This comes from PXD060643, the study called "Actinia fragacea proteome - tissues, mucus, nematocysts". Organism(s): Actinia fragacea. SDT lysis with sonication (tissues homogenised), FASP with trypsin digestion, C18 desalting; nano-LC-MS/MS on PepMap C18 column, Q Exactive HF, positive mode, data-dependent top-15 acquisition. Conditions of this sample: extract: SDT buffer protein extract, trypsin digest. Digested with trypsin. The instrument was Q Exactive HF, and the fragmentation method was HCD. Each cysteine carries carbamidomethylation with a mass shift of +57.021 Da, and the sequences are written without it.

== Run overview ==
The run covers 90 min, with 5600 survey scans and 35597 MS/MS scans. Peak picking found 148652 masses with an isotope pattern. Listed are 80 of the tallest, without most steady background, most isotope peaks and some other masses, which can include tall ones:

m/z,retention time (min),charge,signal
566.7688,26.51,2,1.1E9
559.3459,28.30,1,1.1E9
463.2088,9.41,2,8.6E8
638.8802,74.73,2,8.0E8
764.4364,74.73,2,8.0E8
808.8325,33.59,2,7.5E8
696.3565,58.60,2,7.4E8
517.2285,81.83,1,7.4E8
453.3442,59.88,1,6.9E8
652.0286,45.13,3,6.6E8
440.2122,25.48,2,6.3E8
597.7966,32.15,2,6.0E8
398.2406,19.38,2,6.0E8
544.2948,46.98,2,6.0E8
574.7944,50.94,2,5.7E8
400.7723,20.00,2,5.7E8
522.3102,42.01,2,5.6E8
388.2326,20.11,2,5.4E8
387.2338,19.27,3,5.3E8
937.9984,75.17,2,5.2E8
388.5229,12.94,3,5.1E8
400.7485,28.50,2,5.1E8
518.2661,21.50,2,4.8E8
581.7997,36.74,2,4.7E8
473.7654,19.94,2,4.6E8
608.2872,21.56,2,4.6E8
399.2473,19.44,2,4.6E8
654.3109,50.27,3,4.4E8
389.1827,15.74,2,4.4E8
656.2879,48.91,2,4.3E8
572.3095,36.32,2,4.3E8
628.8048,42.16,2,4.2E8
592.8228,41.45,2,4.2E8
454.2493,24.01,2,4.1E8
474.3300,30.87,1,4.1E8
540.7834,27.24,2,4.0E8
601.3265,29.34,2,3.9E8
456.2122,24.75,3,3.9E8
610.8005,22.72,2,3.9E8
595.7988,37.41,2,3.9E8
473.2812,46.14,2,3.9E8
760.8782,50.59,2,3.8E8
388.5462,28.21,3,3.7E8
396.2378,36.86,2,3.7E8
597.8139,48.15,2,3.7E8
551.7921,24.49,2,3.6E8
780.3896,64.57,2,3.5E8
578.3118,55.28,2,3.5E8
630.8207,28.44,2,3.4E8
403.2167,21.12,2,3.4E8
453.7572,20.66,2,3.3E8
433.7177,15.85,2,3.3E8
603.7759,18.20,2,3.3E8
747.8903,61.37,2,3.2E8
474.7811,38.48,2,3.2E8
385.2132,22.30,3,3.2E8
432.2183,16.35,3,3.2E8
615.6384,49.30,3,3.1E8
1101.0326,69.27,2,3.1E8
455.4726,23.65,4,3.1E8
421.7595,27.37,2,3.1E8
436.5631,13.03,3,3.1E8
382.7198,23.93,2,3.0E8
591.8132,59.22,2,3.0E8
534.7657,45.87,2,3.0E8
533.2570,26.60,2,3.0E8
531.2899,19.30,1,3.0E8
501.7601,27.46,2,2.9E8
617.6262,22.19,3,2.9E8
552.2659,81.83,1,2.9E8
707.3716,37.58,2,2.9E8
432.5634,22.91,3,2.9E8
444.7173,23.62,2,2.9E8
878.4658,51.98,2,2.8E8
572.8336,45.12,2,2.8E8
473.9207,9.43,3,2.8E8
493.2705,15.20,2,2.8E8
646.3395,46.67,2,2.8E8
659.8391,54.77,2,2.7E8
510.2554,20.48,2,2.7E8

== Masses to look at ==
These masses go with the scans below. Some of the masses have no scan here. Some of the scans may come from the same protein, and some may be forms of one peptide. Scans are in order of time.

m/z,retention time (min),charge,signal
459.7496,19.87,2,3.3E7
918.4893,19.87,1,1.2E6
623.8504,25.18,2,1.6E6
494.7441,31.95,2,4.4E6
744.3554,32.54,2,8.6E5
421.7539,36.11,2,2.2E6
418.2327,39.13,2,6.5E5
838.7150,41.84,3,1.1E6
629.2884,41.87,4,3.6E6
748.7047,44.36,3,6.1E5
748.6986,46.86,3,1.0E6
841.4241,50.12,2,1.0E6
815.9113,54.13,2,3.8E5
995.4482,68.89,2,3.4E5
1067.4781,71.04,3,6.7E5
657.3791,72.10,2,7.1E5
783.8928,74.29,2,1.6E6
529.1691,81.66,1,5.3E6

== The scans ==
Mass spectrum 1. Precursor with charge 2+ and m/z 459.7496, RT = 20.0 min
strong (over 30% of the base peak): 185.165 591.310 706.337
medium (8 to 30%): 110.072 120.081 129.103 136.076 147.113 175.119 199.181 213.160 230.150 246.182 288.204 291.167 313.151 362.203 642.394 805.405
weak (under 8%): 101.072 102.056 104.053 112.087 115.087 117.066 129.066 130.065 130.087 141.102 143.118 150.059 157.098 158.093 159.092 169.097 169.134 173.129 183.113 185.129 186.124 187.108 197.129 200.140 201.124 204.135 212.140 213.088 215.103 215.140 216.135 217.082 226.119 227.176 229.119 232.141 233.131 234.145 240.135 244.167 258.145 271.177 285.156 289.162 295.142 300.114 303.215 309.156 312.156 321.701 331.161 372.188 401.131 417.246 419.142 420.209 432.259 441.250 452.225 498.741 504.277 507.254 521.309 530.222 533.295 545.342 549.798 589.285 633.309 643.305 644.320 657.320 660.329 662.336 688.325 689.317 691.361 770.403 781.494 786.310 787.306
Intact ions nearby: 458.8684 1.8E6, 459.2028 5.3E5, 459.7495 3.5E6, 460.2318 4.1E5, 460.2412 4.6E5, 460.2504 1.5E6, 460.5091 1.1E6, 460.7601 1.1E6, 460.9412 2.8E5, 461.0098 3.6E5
Assigned peaks:
mz,ion
102.056,imm. E
112.087,imm. R-NH3
158.093,y1-NH3
175.119,y1
185.165,a2
213.160,b2
271.177,y2-NH3
288.204,y2
417.246,y3
419.142,DSSE internal
504.277,y4
591.310,y5
688.325,y6-H2O
689.317,y6-NH3
706.337,y6
Peptide: VLDSSELR
Reliability: 98%

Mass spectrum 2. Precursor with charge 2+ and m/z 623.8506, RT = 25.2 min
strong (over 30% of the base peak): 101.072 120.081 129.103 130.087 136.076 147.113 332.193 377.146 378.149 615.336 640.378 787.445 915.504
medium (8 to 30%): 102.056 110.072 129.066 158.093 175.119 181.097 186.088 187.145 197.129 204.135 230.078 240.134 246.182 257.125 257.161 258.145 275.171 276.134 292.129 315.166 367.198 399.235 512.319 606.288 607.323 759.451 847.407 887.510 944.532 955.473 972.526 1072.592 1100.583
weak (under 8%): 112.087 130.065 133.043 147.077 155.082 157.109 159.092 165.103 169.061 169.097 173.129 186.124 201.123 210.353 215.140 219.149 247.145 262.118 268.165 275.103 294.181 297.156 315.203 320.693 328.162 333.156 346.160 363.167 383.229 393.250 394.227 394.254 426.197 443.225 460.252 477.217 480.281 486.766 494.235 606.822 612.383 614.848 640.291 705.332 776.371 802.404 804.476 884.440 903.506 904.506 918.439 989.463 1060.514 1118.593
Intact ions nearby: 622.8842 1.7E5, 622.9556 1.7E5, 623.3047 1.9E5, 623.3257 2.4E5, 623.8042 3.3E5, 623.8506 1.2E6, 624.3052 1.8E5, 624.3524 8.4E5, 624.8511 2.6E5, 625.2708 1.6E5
Assigned peaks:
mz,ion
101.072,imm. Q
102.056,imm. E
112.087,imm. R-NH3
120.081,imm. F
129.103,y1-H2O
130.087,y1-NH3
147.113,y1
257.161,y2-H2O
258.145,y2-NH3
275.171,y2
315.166,y3-NH3
320.693,b5²⁺
332.193,y3
333.156,FQG internal
394.227,b6²⁺
399.235,b3
443.225,y4-NH3
460.252,y4
486.766,b8²⁺
512.319,b4
607.323,y5
612.383,a5
614.848,prec-H2O²⁺
615.336,prec-NH3²⁺
640.378,b5
759.451,a6
787.445,b6
887.510,a7
915.504,b7
944.532,a8
972.526,b8
1072.592,a9
1100.583,b9
Peptide: RLEIQFQGQK
Reliability: 99%

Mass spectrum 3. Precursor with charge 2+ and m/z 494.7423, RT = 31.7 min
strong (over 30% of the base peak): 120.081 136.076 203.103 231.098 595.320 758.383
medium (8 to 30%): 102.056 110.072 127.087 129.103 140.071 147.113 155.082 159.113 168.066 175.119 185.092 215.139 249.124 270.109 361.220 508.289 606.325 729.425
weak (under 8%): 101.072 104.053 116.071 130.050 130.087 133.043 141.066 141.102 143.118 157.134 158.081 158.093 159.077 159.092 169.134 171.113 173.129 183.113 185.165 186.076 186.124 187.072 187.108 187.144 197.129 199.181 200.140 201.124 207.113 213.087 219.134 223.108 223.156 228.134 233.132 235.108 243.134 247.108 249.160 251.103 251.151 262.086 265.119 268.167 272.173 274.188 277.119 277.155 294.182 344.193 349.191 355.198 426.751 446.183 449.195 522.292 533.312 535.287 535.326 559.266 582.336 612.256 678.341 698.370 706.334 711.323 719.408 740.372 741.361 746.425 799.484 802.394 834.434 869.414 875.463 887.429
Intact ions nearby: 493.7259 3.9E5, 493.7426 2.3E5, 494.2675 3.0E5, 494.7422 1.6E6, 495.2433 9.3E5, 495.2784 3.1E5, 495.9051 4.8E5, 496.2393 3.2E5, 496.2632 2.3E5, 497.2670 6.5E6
Assigned peaks:
mz,ion
102.056,imm. E
120.081,imm. F
136.076,imm. Y
158.093,y1-NH3
159.113,SV-CO internal
175.119,y1
187.108,SV internal
203.103,a2
207.113,SF-CO internal
213.087,b2-H2O
223.108,YS-CO internal
231.098,b2
235.108,SF internal
251.103,YS internal
274.188,y2
344.193,y3-NH3
361.220,y3
508.289,y4
595.320,y5
740.372,y6-H2O
741.361,y6-NH3
758.383,y6
869.414,y7-H2O
887.429,y7
Peptide: TEYSFSVR
Reliability: 99%

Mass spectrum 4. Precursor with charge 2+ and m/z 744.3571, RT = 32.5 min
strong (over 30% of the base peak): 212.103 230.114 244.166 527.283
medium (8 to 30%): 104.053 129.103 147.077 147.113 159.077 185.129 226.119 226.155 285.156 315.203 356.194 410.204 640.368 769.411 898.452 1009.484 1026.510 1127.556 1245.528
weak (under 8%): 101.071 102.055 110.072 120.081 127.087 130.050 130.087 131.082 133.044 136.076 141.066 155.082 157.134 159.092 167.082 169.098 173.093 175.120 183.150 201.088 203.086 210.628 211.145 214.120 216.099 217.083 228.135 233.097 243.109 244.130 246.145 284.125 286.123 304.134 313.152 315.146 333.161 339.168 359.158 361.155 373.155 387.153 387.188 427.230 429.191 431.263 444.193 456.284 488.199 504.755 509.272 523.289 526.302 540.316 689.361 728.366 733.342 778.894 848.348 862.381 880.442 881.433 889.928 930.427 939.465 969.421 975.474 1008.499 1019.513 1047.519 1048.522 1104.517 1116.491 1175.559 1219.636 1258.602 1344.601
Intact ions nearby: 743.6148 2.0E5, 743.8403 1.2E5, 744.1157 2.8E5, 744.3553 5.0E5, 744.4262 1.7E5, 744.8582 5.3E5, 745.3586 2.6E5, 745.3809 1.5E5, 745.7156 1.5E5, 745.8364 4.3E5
Assigned peaks:
mz,ion
101.071,imm. Q
102.055,imm. E
104.053,imm. M
129.103,y1-H2O
130.087,y1-NH3
131.082,a2
141.066,b2-H2O
147.113,y1
159.077,b2
169.098,AP internal
183.150,IP-CO internal
203.086,AM internal
211.145,IP internal
212.103,b3-H2O
226.155,y2-H2O
230.114,b3
233.097,MT internal
244.166,y2
284.125,PDA internal
286.123,AMT-H2O internal
304.134,AMT internal
315.203,y3
333.161,a4
359.158,TQE internal
361.155,b4
387.153,QEE internal
444.193,b5-H2O
488.199,TQEE internal
504.755,y9-H2O²⁺
509.272,y5-H2O
527.283,y5
640.368,y6
769.411,y7
848.348,b8
880.442,y8-H2O
881.433,y8-NH3
898.452,y8
1008.499,y9-H2O
1009.484,y9-NH3
1026.510,y9
1127.556,y10
1258.602,y11
Peptide: ASAMTQEEIPDAPK
Reliability: 99%

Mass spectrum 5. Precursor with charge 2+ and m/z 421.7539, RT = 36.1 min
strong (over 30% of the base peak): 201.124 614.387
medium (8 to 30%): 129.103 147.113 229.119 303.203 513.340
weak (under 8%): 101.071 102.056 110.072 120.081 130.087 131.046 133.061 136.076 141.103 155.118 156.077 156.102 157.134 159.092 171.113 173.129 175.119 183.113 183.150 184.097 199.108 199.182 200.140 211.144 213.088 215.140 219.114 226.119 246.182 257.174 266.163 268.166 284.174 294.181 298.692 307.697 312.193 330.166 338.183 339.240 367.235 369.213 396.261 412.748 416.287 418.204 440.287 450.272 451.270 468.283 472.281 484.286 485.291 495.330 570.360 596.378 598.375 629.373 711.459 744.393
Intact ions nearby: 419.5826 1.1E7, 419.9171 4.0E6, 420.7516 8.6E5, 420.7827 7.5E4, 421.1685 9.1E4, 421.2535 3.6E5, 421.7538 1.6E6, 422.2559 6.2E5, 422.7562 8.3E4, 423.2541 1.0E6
Assigned peaks:
mz,ion
129.103,y1-H2O
130.087,y1-NH3
147.113,y1
171.113,LG internal
183.150,PL-CO internal
199.108,TP internal
201.124,a2
211.144,PL internal
215.140,IT internal
229.119,b2
246.182,y2
257.174,y5²⁺
268.166,PLG internal
294.181,ITP-H2O internal
298.692,y6-H2O²⁺
303.203,y3
307.697,y6²⁺
312.193,ITP internal
330.166,b3
367.235,PLGV internal
369.213,TPLG internal
412.748,prec-H2O²⁺
416.287,y4
513.340,y5
596.378,y6-H2O
614.387,y6
Peptide: DITPLGVK
Reliability: 99%

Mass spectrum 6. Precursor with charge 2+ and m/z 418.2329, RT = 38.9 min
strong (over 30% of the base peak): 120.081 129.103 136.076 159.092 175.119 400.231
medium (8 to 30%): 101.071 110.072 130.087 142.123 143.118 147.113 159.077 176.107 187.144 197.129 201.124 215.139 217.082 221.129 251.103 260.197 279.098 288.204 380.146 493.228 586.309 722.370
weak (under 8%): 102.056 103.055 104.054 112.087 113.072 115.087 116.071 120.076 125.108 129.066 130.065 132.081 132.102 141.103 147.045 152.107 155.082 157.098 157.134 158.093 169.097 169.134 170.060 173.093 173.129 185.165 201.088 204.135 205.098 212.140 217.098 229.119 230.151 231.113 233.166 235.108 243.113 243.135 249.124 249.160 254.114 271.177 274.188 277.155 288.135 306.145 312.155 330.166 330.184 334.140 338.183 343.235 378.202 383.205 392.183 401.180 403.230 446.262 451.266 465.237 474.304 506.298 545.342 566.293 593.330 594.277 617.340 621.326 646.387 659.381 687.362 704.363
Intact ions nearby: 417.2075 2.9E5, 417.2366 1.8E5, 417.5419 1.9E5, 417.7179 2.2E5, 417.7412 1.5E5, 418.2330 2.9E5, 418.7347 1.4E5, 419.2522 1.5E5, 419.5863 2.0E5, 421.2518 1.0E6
Assigned peaks:
mz,ion
102.056,imm. E
120.081,imm. F
129.103,y1-H2O
130.087,y1-NH3
147.113,y1
215.139,a2
243.135,b2
260.197,y2
334.140,FEG internal
446.262,y4
593.330,y5
704.363,y6-H2O
722.370,y6
Peptide: IEFEGIK
Reliability: 65%

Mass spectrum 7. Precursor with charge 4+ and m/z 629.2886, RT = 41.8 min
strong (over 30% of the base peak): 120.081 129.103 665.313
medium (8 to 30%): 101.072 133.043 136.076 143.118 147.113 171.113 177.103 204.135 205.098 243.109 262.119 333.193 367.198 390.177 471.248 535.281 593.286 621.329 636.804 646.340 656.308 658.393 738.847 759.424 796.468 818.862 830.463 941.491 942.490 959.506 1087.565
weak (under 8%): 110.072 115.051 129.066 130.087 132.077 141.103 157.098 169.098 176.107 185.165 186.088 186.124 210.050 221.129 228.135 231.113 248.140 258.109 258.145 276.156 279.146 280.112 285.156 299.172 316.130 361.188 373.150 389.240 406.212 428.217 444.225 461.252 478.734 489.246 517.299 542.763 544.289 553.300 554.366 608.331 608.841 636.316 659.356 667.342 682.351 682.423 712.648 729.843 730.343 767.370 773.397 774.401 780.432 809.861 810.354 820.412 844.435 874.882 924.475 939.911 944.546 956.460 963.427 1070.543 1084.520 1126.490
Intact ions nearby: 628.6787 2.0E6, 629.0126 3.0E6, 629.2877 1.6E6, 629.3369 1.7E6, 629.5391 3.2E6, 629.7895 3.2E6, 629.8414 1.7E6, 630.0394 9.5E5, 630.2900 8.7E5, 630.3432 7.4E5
Assigned peaks:
mz,ion
101.072,imm. Q
110.072,imm. H
115.051,GG internal
120.081,imm. F
129.066,GA internal
129.103,y1-H2O
130.087,y1-NH3
133.043,imm. C(cam)
136.076,imm. Y
147.113,y1
157.098,GV internal
177.103,a2
186.088,GQ internal
186.124,y2-H2O
204.135,y2
205.098,b2
228.135,VQ internal
243.109,GGQ internal
262.119,b3
285.156,GVQ internal
333.193,a4
361.188,b4
367.198,y3
390.177,QFGG internal
461.252,a5
478.734,y8²⁺
489.246,b5
542.763,y10²⁺
553.300,y5
593.286,y11²⁺
636.316,b6
636.804,y12²⁺
656.308,y13-H2O²⁺
665.313,y13²⁺
729.843,y14-H2O²⁺
730.343,y14-H2O²⁺ iso1
738.847,y14²⁺
809.861,y15-H2O²⁺
810.354,y15-NH3²⁺
818.862,y15²⁺
939.911,y18²⁺
956.460,y8
1084.520,y10
Peptide: GFGVQFGGQCFGSTGAHHESVYGK
Reliability: 99%
Probable co-eluting peptide: AVQEALEQLEK (2+, m/z 629.34): b2 171.113, y2 276.156, b3 299.172, y3 389.240, b4 428.217, y4 517.299, y5 646.340, y6 759.424, y7 830.463, y8 959.506, y9 1087.565

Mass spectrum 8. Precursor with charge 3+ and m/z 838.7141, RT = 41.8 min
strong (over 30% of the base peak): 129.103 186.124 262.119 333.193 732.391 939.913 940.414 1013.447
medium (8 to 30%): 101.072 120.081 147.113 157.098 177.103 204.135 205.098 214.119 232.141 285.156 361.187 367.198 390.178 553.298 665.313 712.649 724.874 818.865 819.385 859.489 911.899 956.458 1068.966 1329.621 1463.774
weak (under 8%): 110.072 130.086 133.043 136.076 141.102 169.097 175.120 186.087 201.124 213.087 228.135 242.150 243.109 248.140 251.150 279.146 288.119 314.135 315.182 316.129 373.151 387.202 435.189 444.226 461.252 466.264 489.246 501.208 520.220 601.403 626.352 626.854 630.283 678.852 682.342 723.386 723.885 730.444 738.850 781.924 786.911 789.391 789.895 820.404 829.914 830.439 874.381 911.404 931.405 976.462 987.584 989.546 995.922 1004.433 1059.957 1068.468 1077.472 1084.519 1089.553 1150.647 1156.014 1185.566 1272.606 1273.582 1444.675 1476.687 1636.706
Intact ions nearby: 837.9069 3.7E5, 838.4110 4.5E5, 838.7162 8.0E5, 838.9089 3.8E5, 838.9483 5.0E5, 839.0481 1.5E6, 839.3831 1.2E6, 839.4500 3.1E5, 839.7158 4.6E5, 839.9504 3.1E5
The same neutral mass as scan 7, at another charge and at about the same time. The peaks in common include that scan's y3, y5, y8, y10, y13²⁺, y14²⁺, y15²⁺ and y18²⁺.
Assigned peaks:
mz,ion
101.072,imm. Q
110.072,imm. H
120.081,imm. F
129.103,y1-H2O
130.086,y1-NH3
133.043,imm. C(cam)
136.076,imm. Y
147.113,y1
157.098,GV internal
177.103,a2
186.087,GQ internal
186.124,y2-H2O
204.135,y2
205.098,b2
228.135,VQ internal
243.109,GGQ internal
262.119,b3
285.156,GVQ internal
333.193,a4
361.187,b4
367.198,y3
390.178,QFGG internal
461.252,a5
466.264,y4
489.246,b5
553.298,y5
665.313,y13²⁺
682.342,y6
738.850,y14²⁺
818.865,y15²⁺
874.381,y16-NH3²⁺
911.404,y17²⁺
911.899,y17²⁺ iso1
931.405,y18-NH3²⁺
939.913,y18²⁺
940.414,y18²⁺ iso1
956.458,y8
1013.447,y19²⁺
1068.468,y20-H2O²⁺
1068.966,y20-NH3²⁺
1077.472,y20²⁺
1084.519,y10
1156.014,b22²⁺
1185.566,y11
1272.606,y12
1329.621,y13
1476.687,y14
1636.706,y15
Peptide: GFGVQFGGQCFGSTGAHHESVYGK
Reliability: 99%

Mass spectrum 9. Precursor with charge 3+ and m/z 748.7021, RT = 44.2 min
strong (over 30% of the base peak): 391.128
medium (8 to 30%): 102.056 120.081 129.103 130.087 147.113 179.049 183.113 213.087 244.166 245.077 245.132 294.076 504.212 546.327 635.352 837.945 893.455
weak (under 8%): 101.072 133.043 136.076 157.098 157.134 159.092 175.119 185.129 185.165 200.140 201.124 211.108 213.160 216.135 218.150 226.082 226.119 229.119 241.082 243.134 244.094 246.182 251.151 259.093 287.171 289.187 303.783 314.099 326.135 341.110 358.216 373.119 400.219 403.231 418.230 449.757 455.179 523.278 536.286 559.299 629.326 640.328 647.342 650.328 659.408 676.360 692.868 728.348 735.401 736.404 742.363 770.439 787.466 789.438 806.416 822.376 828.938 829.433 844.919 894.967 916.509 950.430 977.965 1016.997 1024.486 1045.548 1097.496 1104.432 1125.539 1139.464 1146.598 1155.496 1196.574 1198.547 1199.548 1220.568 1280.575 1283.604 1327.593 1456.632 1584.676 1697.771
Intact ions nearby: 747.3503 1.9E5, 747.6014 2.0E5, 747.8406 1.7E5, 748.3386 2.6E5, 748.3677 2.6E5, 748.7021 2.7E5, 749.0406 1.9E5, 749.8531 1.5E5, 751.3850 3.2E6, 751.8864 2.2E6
Assigned peaks:
mz,ion
101.072,imm. Q
102.056,imm. E
120.081,imm. F
129.103,y1-H2O
130.087,y1-NH3
136.076,imm. Y
147.113,y1
201.124,a2
211.108,b2-H2O
229.119,b2
326.135,b3
449.757,y8-H2O²⁺
523.278,y9²⁺
647.342,y11²⁺
659.408,y6
770.439,y7-H2O
916.509,y8
1045.548,y9
1146.598,y10
1199.548,b10
1456.632,b12
Peptide: DLN(-nh3)YSDFLFTEQERGVSIK
Reliability: 70%

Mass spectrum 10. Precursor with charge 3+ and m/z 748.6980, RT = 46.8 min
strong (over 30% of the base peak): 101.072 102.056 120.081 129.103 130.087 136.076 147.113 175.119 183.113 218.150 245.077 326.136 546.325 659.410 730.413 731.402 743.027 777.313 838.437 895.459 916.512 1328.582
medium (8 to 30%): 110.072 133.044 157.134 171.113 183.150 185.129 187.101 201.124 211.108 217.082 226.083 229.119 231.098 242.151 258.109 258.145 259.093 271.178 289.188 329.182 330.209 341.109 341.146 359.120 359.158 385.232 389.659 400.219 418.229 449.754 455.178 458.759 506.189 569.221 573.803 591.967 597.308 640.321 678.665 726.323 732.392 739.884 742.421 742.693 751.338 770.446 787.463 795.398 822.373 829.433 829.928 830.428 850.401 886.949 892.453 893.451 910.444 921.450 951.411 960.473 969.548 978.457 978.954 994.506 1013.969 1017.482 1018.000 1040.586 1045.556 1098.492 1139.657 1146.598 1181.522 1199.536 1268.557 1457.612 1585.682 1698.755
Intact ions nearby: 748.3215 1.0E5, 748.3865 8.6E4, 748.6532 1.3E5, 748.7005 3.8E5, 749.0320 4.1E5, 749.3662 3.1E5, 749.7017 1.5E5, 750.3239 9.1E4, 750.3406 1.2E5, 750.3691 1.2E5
Assigned peaks:
mz,ion
101.072,imm. Q
102.056,imm. E
120.081,imm. F
129.103,y1-H2O
130.087,y1-NH3
136.076,imm. Y
147.113,y1
201.124,a2
211.108,b2-H2O
229.119,b2
326.136,b3
330.209,y6²⁺
341.146,TEQ-H2O internal
359.158,TEQ internal
449.754,y8-H2O²⁺
458.759,y8²⁺
573.803,y10²⁺
640.321,y16³⁺
659.410,y6
742.693,prec-H2O³⁺
743.027,prec-NH3³⁺
770.446,y7-H2O
916.512,y8
951.411,b8
1045.556,y9
1098.492,b9
1146.598,y10
1181.522,b10-H2O
1199.536,b10
1328.582,b11
1585.682,b13
Peptide: DLN(-nh3)YSDFLFTEQERGVSIK
Reliability: 40%

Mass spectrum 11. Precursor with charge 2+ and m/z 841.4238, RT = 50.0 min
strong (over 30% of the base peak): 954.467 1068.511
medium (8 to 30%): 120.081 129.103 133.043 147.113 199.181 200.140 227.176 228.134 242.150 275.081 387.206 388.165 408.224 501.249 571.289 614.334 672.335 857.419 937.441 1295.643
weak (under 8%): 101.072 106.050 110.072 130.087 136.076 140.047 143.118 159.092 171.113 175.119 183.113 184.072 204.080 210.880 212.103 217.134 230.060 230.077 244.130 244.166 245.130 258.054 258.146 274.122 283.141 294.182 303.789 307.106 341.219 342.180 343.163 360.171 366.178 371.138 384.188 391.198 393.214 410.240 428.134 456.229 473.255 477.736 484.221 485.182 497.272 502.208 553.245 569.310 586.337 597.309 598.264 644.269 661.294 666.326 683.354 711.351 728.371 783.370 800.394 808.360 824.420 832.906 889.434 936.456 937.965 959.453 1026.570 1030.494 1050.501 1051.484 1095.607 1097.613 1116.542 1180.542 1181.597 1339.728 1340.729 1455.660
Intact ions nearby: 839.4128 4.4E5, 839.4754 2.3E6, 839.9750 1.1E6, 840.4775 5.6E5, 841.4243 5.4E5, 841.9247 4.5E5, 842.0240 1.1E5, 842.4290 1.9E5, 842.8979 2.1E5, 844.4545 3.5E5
Assigned peaks:
mz,ion
101.072,imm. Q
120.081,imm. F
129.103,y1-H2O
130.087,y1-NH3
133.043,imm. C(cam)
136.076,imm. Y
147.113,y1
199.181,a2
200.140,NL-CO internal
212.103,NP internal
227.176,b2
228.134,NL internal
274.122,LC internal
275.081,CN internal
283.141,PGQ internal
294.182,y2
342.180,NLN internal
384.188,PGQT internal
387.206,b3
388.165,LCN internal
391.198,y3-NH3
408.224,y3
473.255,a4
477.736,y8²⁺
484.221,b4-NH3
501.249,b4
502.208,CNLN internal
571.289,y4
586.337,a5
597.309,b5-NH3
614.334,b5
661.294,PGQTYN internal
672.335,y5
711.351,b6-NH3
728.371,b6
783.370,y6-NH3
800.394,y6
832.906,prec-NH3²⁺
857.419,y7
936.456,y8-H2O
937.441,y8-NH3
954.467,y8
1050.501,y9-H2O
1051.484,y9-NH3
1068.511,y9
1181.597,y10
1295.643,y11
1455.660,y12
Peptide: LLCNLNPGQTYNFK
Reliability: 99%

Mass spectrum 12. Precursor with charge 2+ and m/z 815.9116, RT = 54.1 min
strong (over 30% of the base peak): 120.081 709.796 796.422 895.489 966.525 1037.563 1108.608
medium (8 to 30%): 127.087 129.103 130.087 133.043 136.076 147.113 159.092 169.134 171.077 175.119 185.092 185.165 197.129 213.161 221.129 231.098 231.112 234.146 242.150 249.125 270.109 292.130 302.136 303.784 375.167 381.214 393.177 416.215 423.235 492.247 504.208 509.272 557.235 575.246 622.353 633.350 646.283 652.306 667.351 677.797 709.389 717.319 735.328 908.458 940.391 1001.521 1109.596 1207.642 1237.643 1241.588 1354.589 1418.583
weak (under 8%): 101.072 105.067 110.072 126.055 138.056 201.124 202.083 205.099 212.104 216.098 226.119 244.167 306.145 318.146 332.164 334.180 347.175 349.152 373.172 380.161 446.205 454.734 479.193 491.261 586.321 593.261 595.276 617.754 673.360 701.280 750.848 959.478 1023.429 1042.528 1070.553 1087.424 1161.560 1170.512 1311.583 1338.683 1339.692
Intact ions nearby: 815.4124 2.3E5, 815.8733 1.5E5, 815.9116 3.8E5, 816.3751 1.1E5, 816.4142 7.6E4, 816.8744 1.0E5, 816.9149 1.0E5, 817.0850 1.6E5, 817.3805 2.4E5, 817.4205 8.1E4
Assigned peaks:
mz,ion
101.072,imm. Q
120.081,imm. F
129.103,y1-H2O
130.087,y1-NH3
147.113,y1
201.124,SI internal
205.099,GF internal
221.129,FT-CO internal
231.098,TE internal
231.112,FT-H2O internal
234.146,y2
242.150,IQ internal
249.125,FT internal
292.130,b3
302.136,TEA internal
306.145,GFT internal
373.172,TEAA internal
375.167,b4-H2O
381.214,y3
393.177,b4
416.215,SSIQ internal
491.261,y4-H2O
492.247,y4-NH3
504.208,b5-H2O
509.272,y4
575.246,b6-H2O
593.261,b6
622.353,y5
646.283,b7-H2O
709.389,y6
717.319,b8-H2O
735.328,b8
796.422,y7
895.489,y8
966.525,y9
1037.563,y10
1108.608,y11
1237.643,y12
1338.683,y13
1339.692,y13 iso1
Peptide: SGFTEAAAVSSIQFSK isolated at M+1
Reliability: 99%

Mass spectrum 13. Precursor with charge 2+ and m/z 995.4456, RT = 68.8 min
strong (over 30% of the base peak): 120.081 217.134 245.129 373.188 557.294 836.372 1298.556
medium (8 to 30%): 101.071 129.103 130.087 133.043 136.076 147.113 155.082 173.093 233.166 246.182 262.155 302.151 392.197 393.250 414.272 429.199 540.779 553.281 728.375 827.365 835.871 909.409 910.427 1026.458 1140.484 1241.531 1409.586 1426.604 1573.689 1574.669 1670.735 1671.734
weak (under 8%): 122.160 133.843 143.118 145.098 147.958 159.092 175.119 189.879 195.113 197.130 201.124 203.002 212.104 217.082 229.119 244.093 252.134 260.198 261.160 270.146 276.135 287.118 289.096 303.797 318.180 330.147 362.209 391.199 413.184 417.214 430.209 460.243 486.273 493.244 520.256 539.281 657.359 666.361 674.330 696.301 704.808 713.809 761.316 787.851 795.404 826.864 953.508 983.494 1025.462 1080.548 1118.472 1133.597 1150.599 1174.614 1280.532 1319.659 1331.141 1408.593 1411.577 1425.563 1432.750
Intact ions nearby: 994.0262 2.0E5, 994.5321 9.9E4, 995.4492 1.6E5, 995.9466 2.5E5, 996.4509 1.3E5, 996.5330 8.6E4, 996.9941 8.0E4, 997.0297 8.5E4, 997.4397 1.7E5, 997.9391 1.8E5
Assigned peaks:
mz,ion
101.071,imm. Q
120.081,imm. F
129.103,y1-H2O
130.087,y1-NH3
133.043,imm. C(cam)
145.098,a2
147.113,y1
155.082,b2-H2O
173.093,b2
217.082,TD internal
217.134,FP-CO internal
245.129,FP internal
246.182,y2
276.135,FQ internal
302.151,b3-H2O
373.188,PFQ internal
392.197,FPF internal
393.250,y3
417.214,b4
430.209,PFQG internal
493.244,TFPF internal
520.256,FPFQ internal
553.281,y4
666.361,y5
674.330,b6-H2O
704.808,y12-H2O²⁺
713.809,y12²⁺
795.404,y6
826.864,y14-H2O²⁺
827.365,y14-NH3²⁺
835.871,y14²⁺
909.409,y15²⁺
910.427,y7
1025.462,y8
1026.458,y8 iso1
1140.484,y9
1241.531,y10
1280.532,y11-H2O
1298.556,y11
1408.593,y12-H2O
1409.586,y12-NH3
1426.604,y12
1573.689,y13
1670.735,y14
1671.734,y14 iso1
Peptide: ATFPFQGTDDDEICFVK
Reliability: 90%

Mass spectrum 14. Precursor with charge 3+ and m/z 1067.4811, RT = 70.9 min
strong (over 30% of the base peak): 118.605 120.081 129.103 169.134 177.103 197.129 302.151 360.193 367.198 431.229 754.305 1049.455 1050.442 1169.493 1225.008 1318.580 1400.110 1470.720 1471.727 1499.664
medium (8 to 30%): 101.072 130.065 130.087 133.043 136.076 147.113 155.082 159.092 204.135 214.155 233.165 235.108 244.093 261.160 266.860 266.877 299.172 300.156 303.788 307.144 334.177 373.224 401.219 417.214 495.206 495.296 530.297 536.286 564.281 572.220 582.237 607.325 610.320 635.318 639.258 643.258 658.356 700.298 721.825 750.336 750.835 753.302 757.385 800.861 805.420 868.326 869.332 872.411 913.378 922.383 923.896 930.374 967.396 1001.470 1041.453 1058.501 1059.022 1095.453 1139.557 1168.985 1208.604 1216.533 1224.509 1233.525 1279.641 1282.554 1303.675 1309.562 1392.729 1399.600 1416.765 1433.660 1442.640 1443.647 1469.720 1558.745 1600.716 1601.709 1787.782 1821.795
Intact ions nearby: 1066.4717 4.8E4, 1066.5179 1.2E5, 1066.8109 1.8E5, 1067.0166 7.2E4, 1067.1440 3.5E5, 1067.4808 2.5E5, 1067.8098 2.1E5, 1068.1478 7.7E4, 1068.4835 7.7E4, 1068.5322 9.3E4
Assigned peaks:
mz,ion
101.072,imm. Q
120.081,imm. F
129.103,y1-H2O
130.087,y1-NH3
133.043,imm. C(cam)
136.076,imm. Y
147.113,y1
159.092,imm. W
177.103,a2
204.135,y2
244.093,GGE internal
299.172,AVQ internal
302.151,b3
334.177,VYA internal
360.193,PVY internal
367.198,y3
373.224,a4
401.219,b4
431.229,PVYA internal
495.296,y4
530.297,PVYAV internal
536.286,a5
564.281,b5
607.325,a6
610.320,y5
635.318,b6
658.356,PVYAVQ internal
721.825,y12²⁺
750.336,y13²⁺
750.835,y13²⁺ iso1
757.385,y6
800.861,y14²⁺
872.411,y7
1095.453,y19²⁺
1168.985,y20²⁺
1169.493,y20²⁺ iso1
1216.533,y10
1224.509,y21-NH3²⁺
1225.008,y21-NH3²⁺ iso1
1282.554,y22²⁺
1309.562,y23-NH3²⁺
1399.600,y24²⁺
1400.110,y24²⁺ iso1
1442.640,y12
1443.647,y12 iso1
1499.664,y13
1600.716,y14
1601.709,y14 iso1
Peptide: GFPVYAVQFGGECWTGPESEQDFDKYGK isolated at M+2
Reliability: 98%

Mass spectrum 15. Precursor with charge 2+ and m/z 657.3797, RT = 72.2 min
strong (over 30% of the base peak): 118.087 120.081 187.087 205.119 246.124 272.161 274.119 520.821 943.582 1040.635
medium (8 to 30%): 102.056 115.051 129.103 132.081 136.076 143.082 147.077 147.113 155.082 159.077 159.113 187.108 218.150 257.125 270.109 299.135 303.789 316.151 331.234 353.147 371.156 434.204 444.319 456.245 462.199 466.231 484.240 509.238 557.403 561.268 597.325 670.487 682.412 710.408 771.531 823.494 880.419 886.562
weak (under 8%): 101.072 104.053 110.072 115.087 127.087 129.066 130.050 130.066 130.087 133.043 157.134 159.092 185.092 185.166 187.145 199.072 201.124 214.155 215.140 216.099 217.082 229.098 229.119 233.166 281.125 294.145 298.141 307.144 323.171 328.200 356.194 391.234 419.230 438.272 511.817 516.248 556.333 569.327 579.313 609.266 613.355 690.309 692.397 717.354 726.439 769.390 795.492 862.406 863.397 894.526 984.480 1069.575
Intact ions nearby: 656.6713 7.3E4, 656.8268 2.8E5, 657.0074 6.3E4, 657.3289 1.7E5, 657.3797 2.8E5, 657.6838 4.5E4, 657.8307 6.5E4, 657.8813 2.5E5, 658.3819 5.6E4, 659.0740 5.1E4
Assigned peaks:
mz,ion
129.103,y1-H2O
130.087,y1-NH3
147.113,y1
159.092,imm. W
201.124,y2-NH3
218.150,y2
246.124,a2
270.109,PGD internal
274.119,b2
331.234,y3
371.156,PGDT internal
444.319,y4
484.240,PGDTI internal
511.817,y10-H2O²⁺
520.821,y10²⁺
557.403,y5
597.325,PGDTII internal
670.487,y6
771.531,y7
886.562,y8
943.582,y9
1040.635,y10
Peptide: SWPGDTIILLAK
Reliability: 99%
Probable co-eluting peptide: TGLFPSNYVESV (2+, m/z 656.83): y1 118.087, b2 159.077, y2 205.119, b3 272.161, b4 419.230, b7 717.354, b8 880.419

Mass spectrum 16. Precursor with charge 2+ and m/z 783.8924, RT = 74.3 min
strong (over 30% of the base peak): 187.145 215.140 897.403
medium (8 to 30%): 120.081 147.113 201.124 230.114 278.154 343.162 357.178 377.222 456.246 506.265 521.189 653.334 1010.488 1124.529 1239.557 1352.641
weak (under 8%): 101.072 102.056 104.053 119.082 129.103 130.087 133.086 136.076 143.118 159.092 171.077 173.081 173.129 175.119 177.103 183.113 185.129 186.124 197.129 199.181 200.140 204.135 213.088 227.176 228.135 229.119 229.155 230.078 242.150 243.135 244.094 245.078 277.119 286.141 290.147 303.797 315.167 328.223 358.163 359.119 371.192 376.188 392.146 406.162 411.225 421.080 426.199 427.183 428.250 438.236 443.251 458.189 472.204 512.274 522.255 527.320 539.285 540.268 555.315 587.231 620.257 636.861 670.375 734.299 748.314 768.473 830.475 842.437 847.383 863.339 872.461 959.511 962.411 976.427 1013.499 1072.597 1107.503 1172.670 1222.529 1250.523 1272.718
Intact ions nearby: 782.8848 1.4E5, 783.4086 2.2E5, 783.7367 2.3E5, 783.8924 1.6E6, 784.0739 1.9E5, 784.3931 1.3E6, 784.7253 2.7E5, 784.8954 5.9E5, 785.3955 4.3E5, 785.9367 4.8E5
Assigned peaks:
mz,ion
102.056,imm. E
104.053,imm. M
120.081,imm. F
129.103,y1-H2O
130.087,y1-NH3
147.113,y1
187.145,a2
197.129,b2-H2O
199.181,LL-CO internal
200.140,NI-CO internal
201.124,LD-CO internal
215.140,b2
227.176,LL internal
228.135,NI internal
229.119,LD internal
230.078,DN internal
245.078,DE internal
277.119,EF internal
278.154,y2
328.223,b3
343.162,LDN internal
358.163,IDE internal
376.188,FEV internal
377.222,y3
392.146,DEF internal
406.162,EFE internal
443.251,b4
456.246,LLDN internal
458.189,DNID internal
472.204,NIDE internal
506.265,y4
521.189,DEFE internal
539.285,b5-H2O
540.268,b5-NH3
653.334,y5
670.375,b6
897.403,y7
1010.488,y8
1107.503,y9-NH3
1124.529,y9
1222.529,y10-NH3
1239.557,y10
1352.641,y11
Peptide: TLLDNIDEFEVMK
Reliability: 99%

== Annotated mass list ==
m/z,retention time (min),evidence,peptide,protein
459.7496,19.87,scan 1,VLDSSELR,Uncharacterized protein LOC116307107 isoform X1 (A0A6P8J7N7)
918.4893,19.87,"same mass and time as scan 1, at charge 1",VLDSSELR,Uncharacterized protein LOC116307107 isoform X1 (A0A6P8J7N7)
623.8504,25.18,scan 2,RLEIQFQGQK,Uncharacterized protein LOC116293578 (A0A6P8HWC7)
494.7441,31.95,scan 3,TEYSFSVR,Uncharacterized protein LOC116293578 (A0A6P8HWC7)
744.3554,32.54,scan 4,ASAMTQEEIPDAPK,Uncharacterized protein LOC116293578 (A0A6P8HWC7)
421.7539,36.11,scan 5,DITPLGVK,Uncharacterized protein LOC116293578 (A0A6P8HWC7)
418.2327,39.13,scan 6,IEFEGIK (uncertain),"Uncharacterized protein LOC116307107 isoform X1 (A0A6P8J7N7), if the peptide is right"
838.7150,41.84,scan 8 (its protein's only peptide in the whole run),GFGVQFGGQCFGSTGAHHESVYGK,Uncharacterized protein LOC116308716 (A0A6P8JFB5) (rests on one peptide)
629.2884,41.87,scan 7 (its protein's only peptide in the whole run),GFGVQFGGQCFGSTGAHHESVYGK,Uncharacterized protein LOC116308716 (A0A6P8JFB5) (rests on one peptide)
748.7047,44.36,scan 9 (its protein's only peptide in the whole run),DLN(-nh3)YSDFLFTEQERGVSIK (uncertain),"116 kDa U5 small nuclear ribonucleoprotein component (A0A6P8IZD7), if the peptide is right (rests on one peptide)"
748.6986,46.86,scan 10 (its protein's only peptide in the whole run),DLN(-nh3)YSDFLFTEQERGVSIK (only a guess),"116 kDa U5 small nuclear ribonucleoprotein component (A0A6P8IZD7), if the peptide is right (rests on one peptide)"
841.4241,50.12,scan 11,LLCNLNPGQTYNFK,Uncharacterized protein LOC116293578 (A0A6P8HWC7)
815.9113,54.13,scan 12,SGFTEAAAVSSIQFSK isolated at M+1,Uncharacterized protein LOC116293578 (A0A6P8HWC7)
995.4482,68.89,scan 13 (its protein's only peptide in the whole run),ATFPFQGTDDDEICFVK,Rho guanine nucleotide exchange factor 7-like isoform X1 (A0A6P8IPT7) (rests on one peptide)
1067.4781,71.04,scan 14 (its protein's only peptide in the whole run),GFPVYAVQFGGECWTGPESEQDFDKYGK isolated at M+2,Uncharacterized protein LOC116308716 (A0A6P8JFB5) (rests on one peptide)
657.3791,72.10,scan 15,SWPGDTIILLAK,Uncharacterized protein LOC116293578 (A0A6P8HWC7)
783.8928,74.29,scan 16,TLLDNIDEFEVMK,Uncharacterized protein LOC116293578 (A0A6P8HWC7)
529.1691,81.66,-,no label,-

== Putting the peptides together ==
- Scans 2, 3, 4, 5, 11, 12, 15 and 16: 8 peptides of Uncharacterized protein LOC116293578 (LOC116293578, A0A6P8HWC7, Actinia tenebrosa). These scans cover residues 103-114, 274-286, 915-922, 958-973, 1166-1179, 1289-1302, 1371-1378 and 1406-1415 of its 1623 residues.
- Scans 7, 8 and 14: 2 peptides of Uncharacterized protein LOC116308716 (LOC116308716, A0A6P8JFB5, Actinia tenebrosa). These scans cover residues 159-186 and 250-273 of its 296 residues.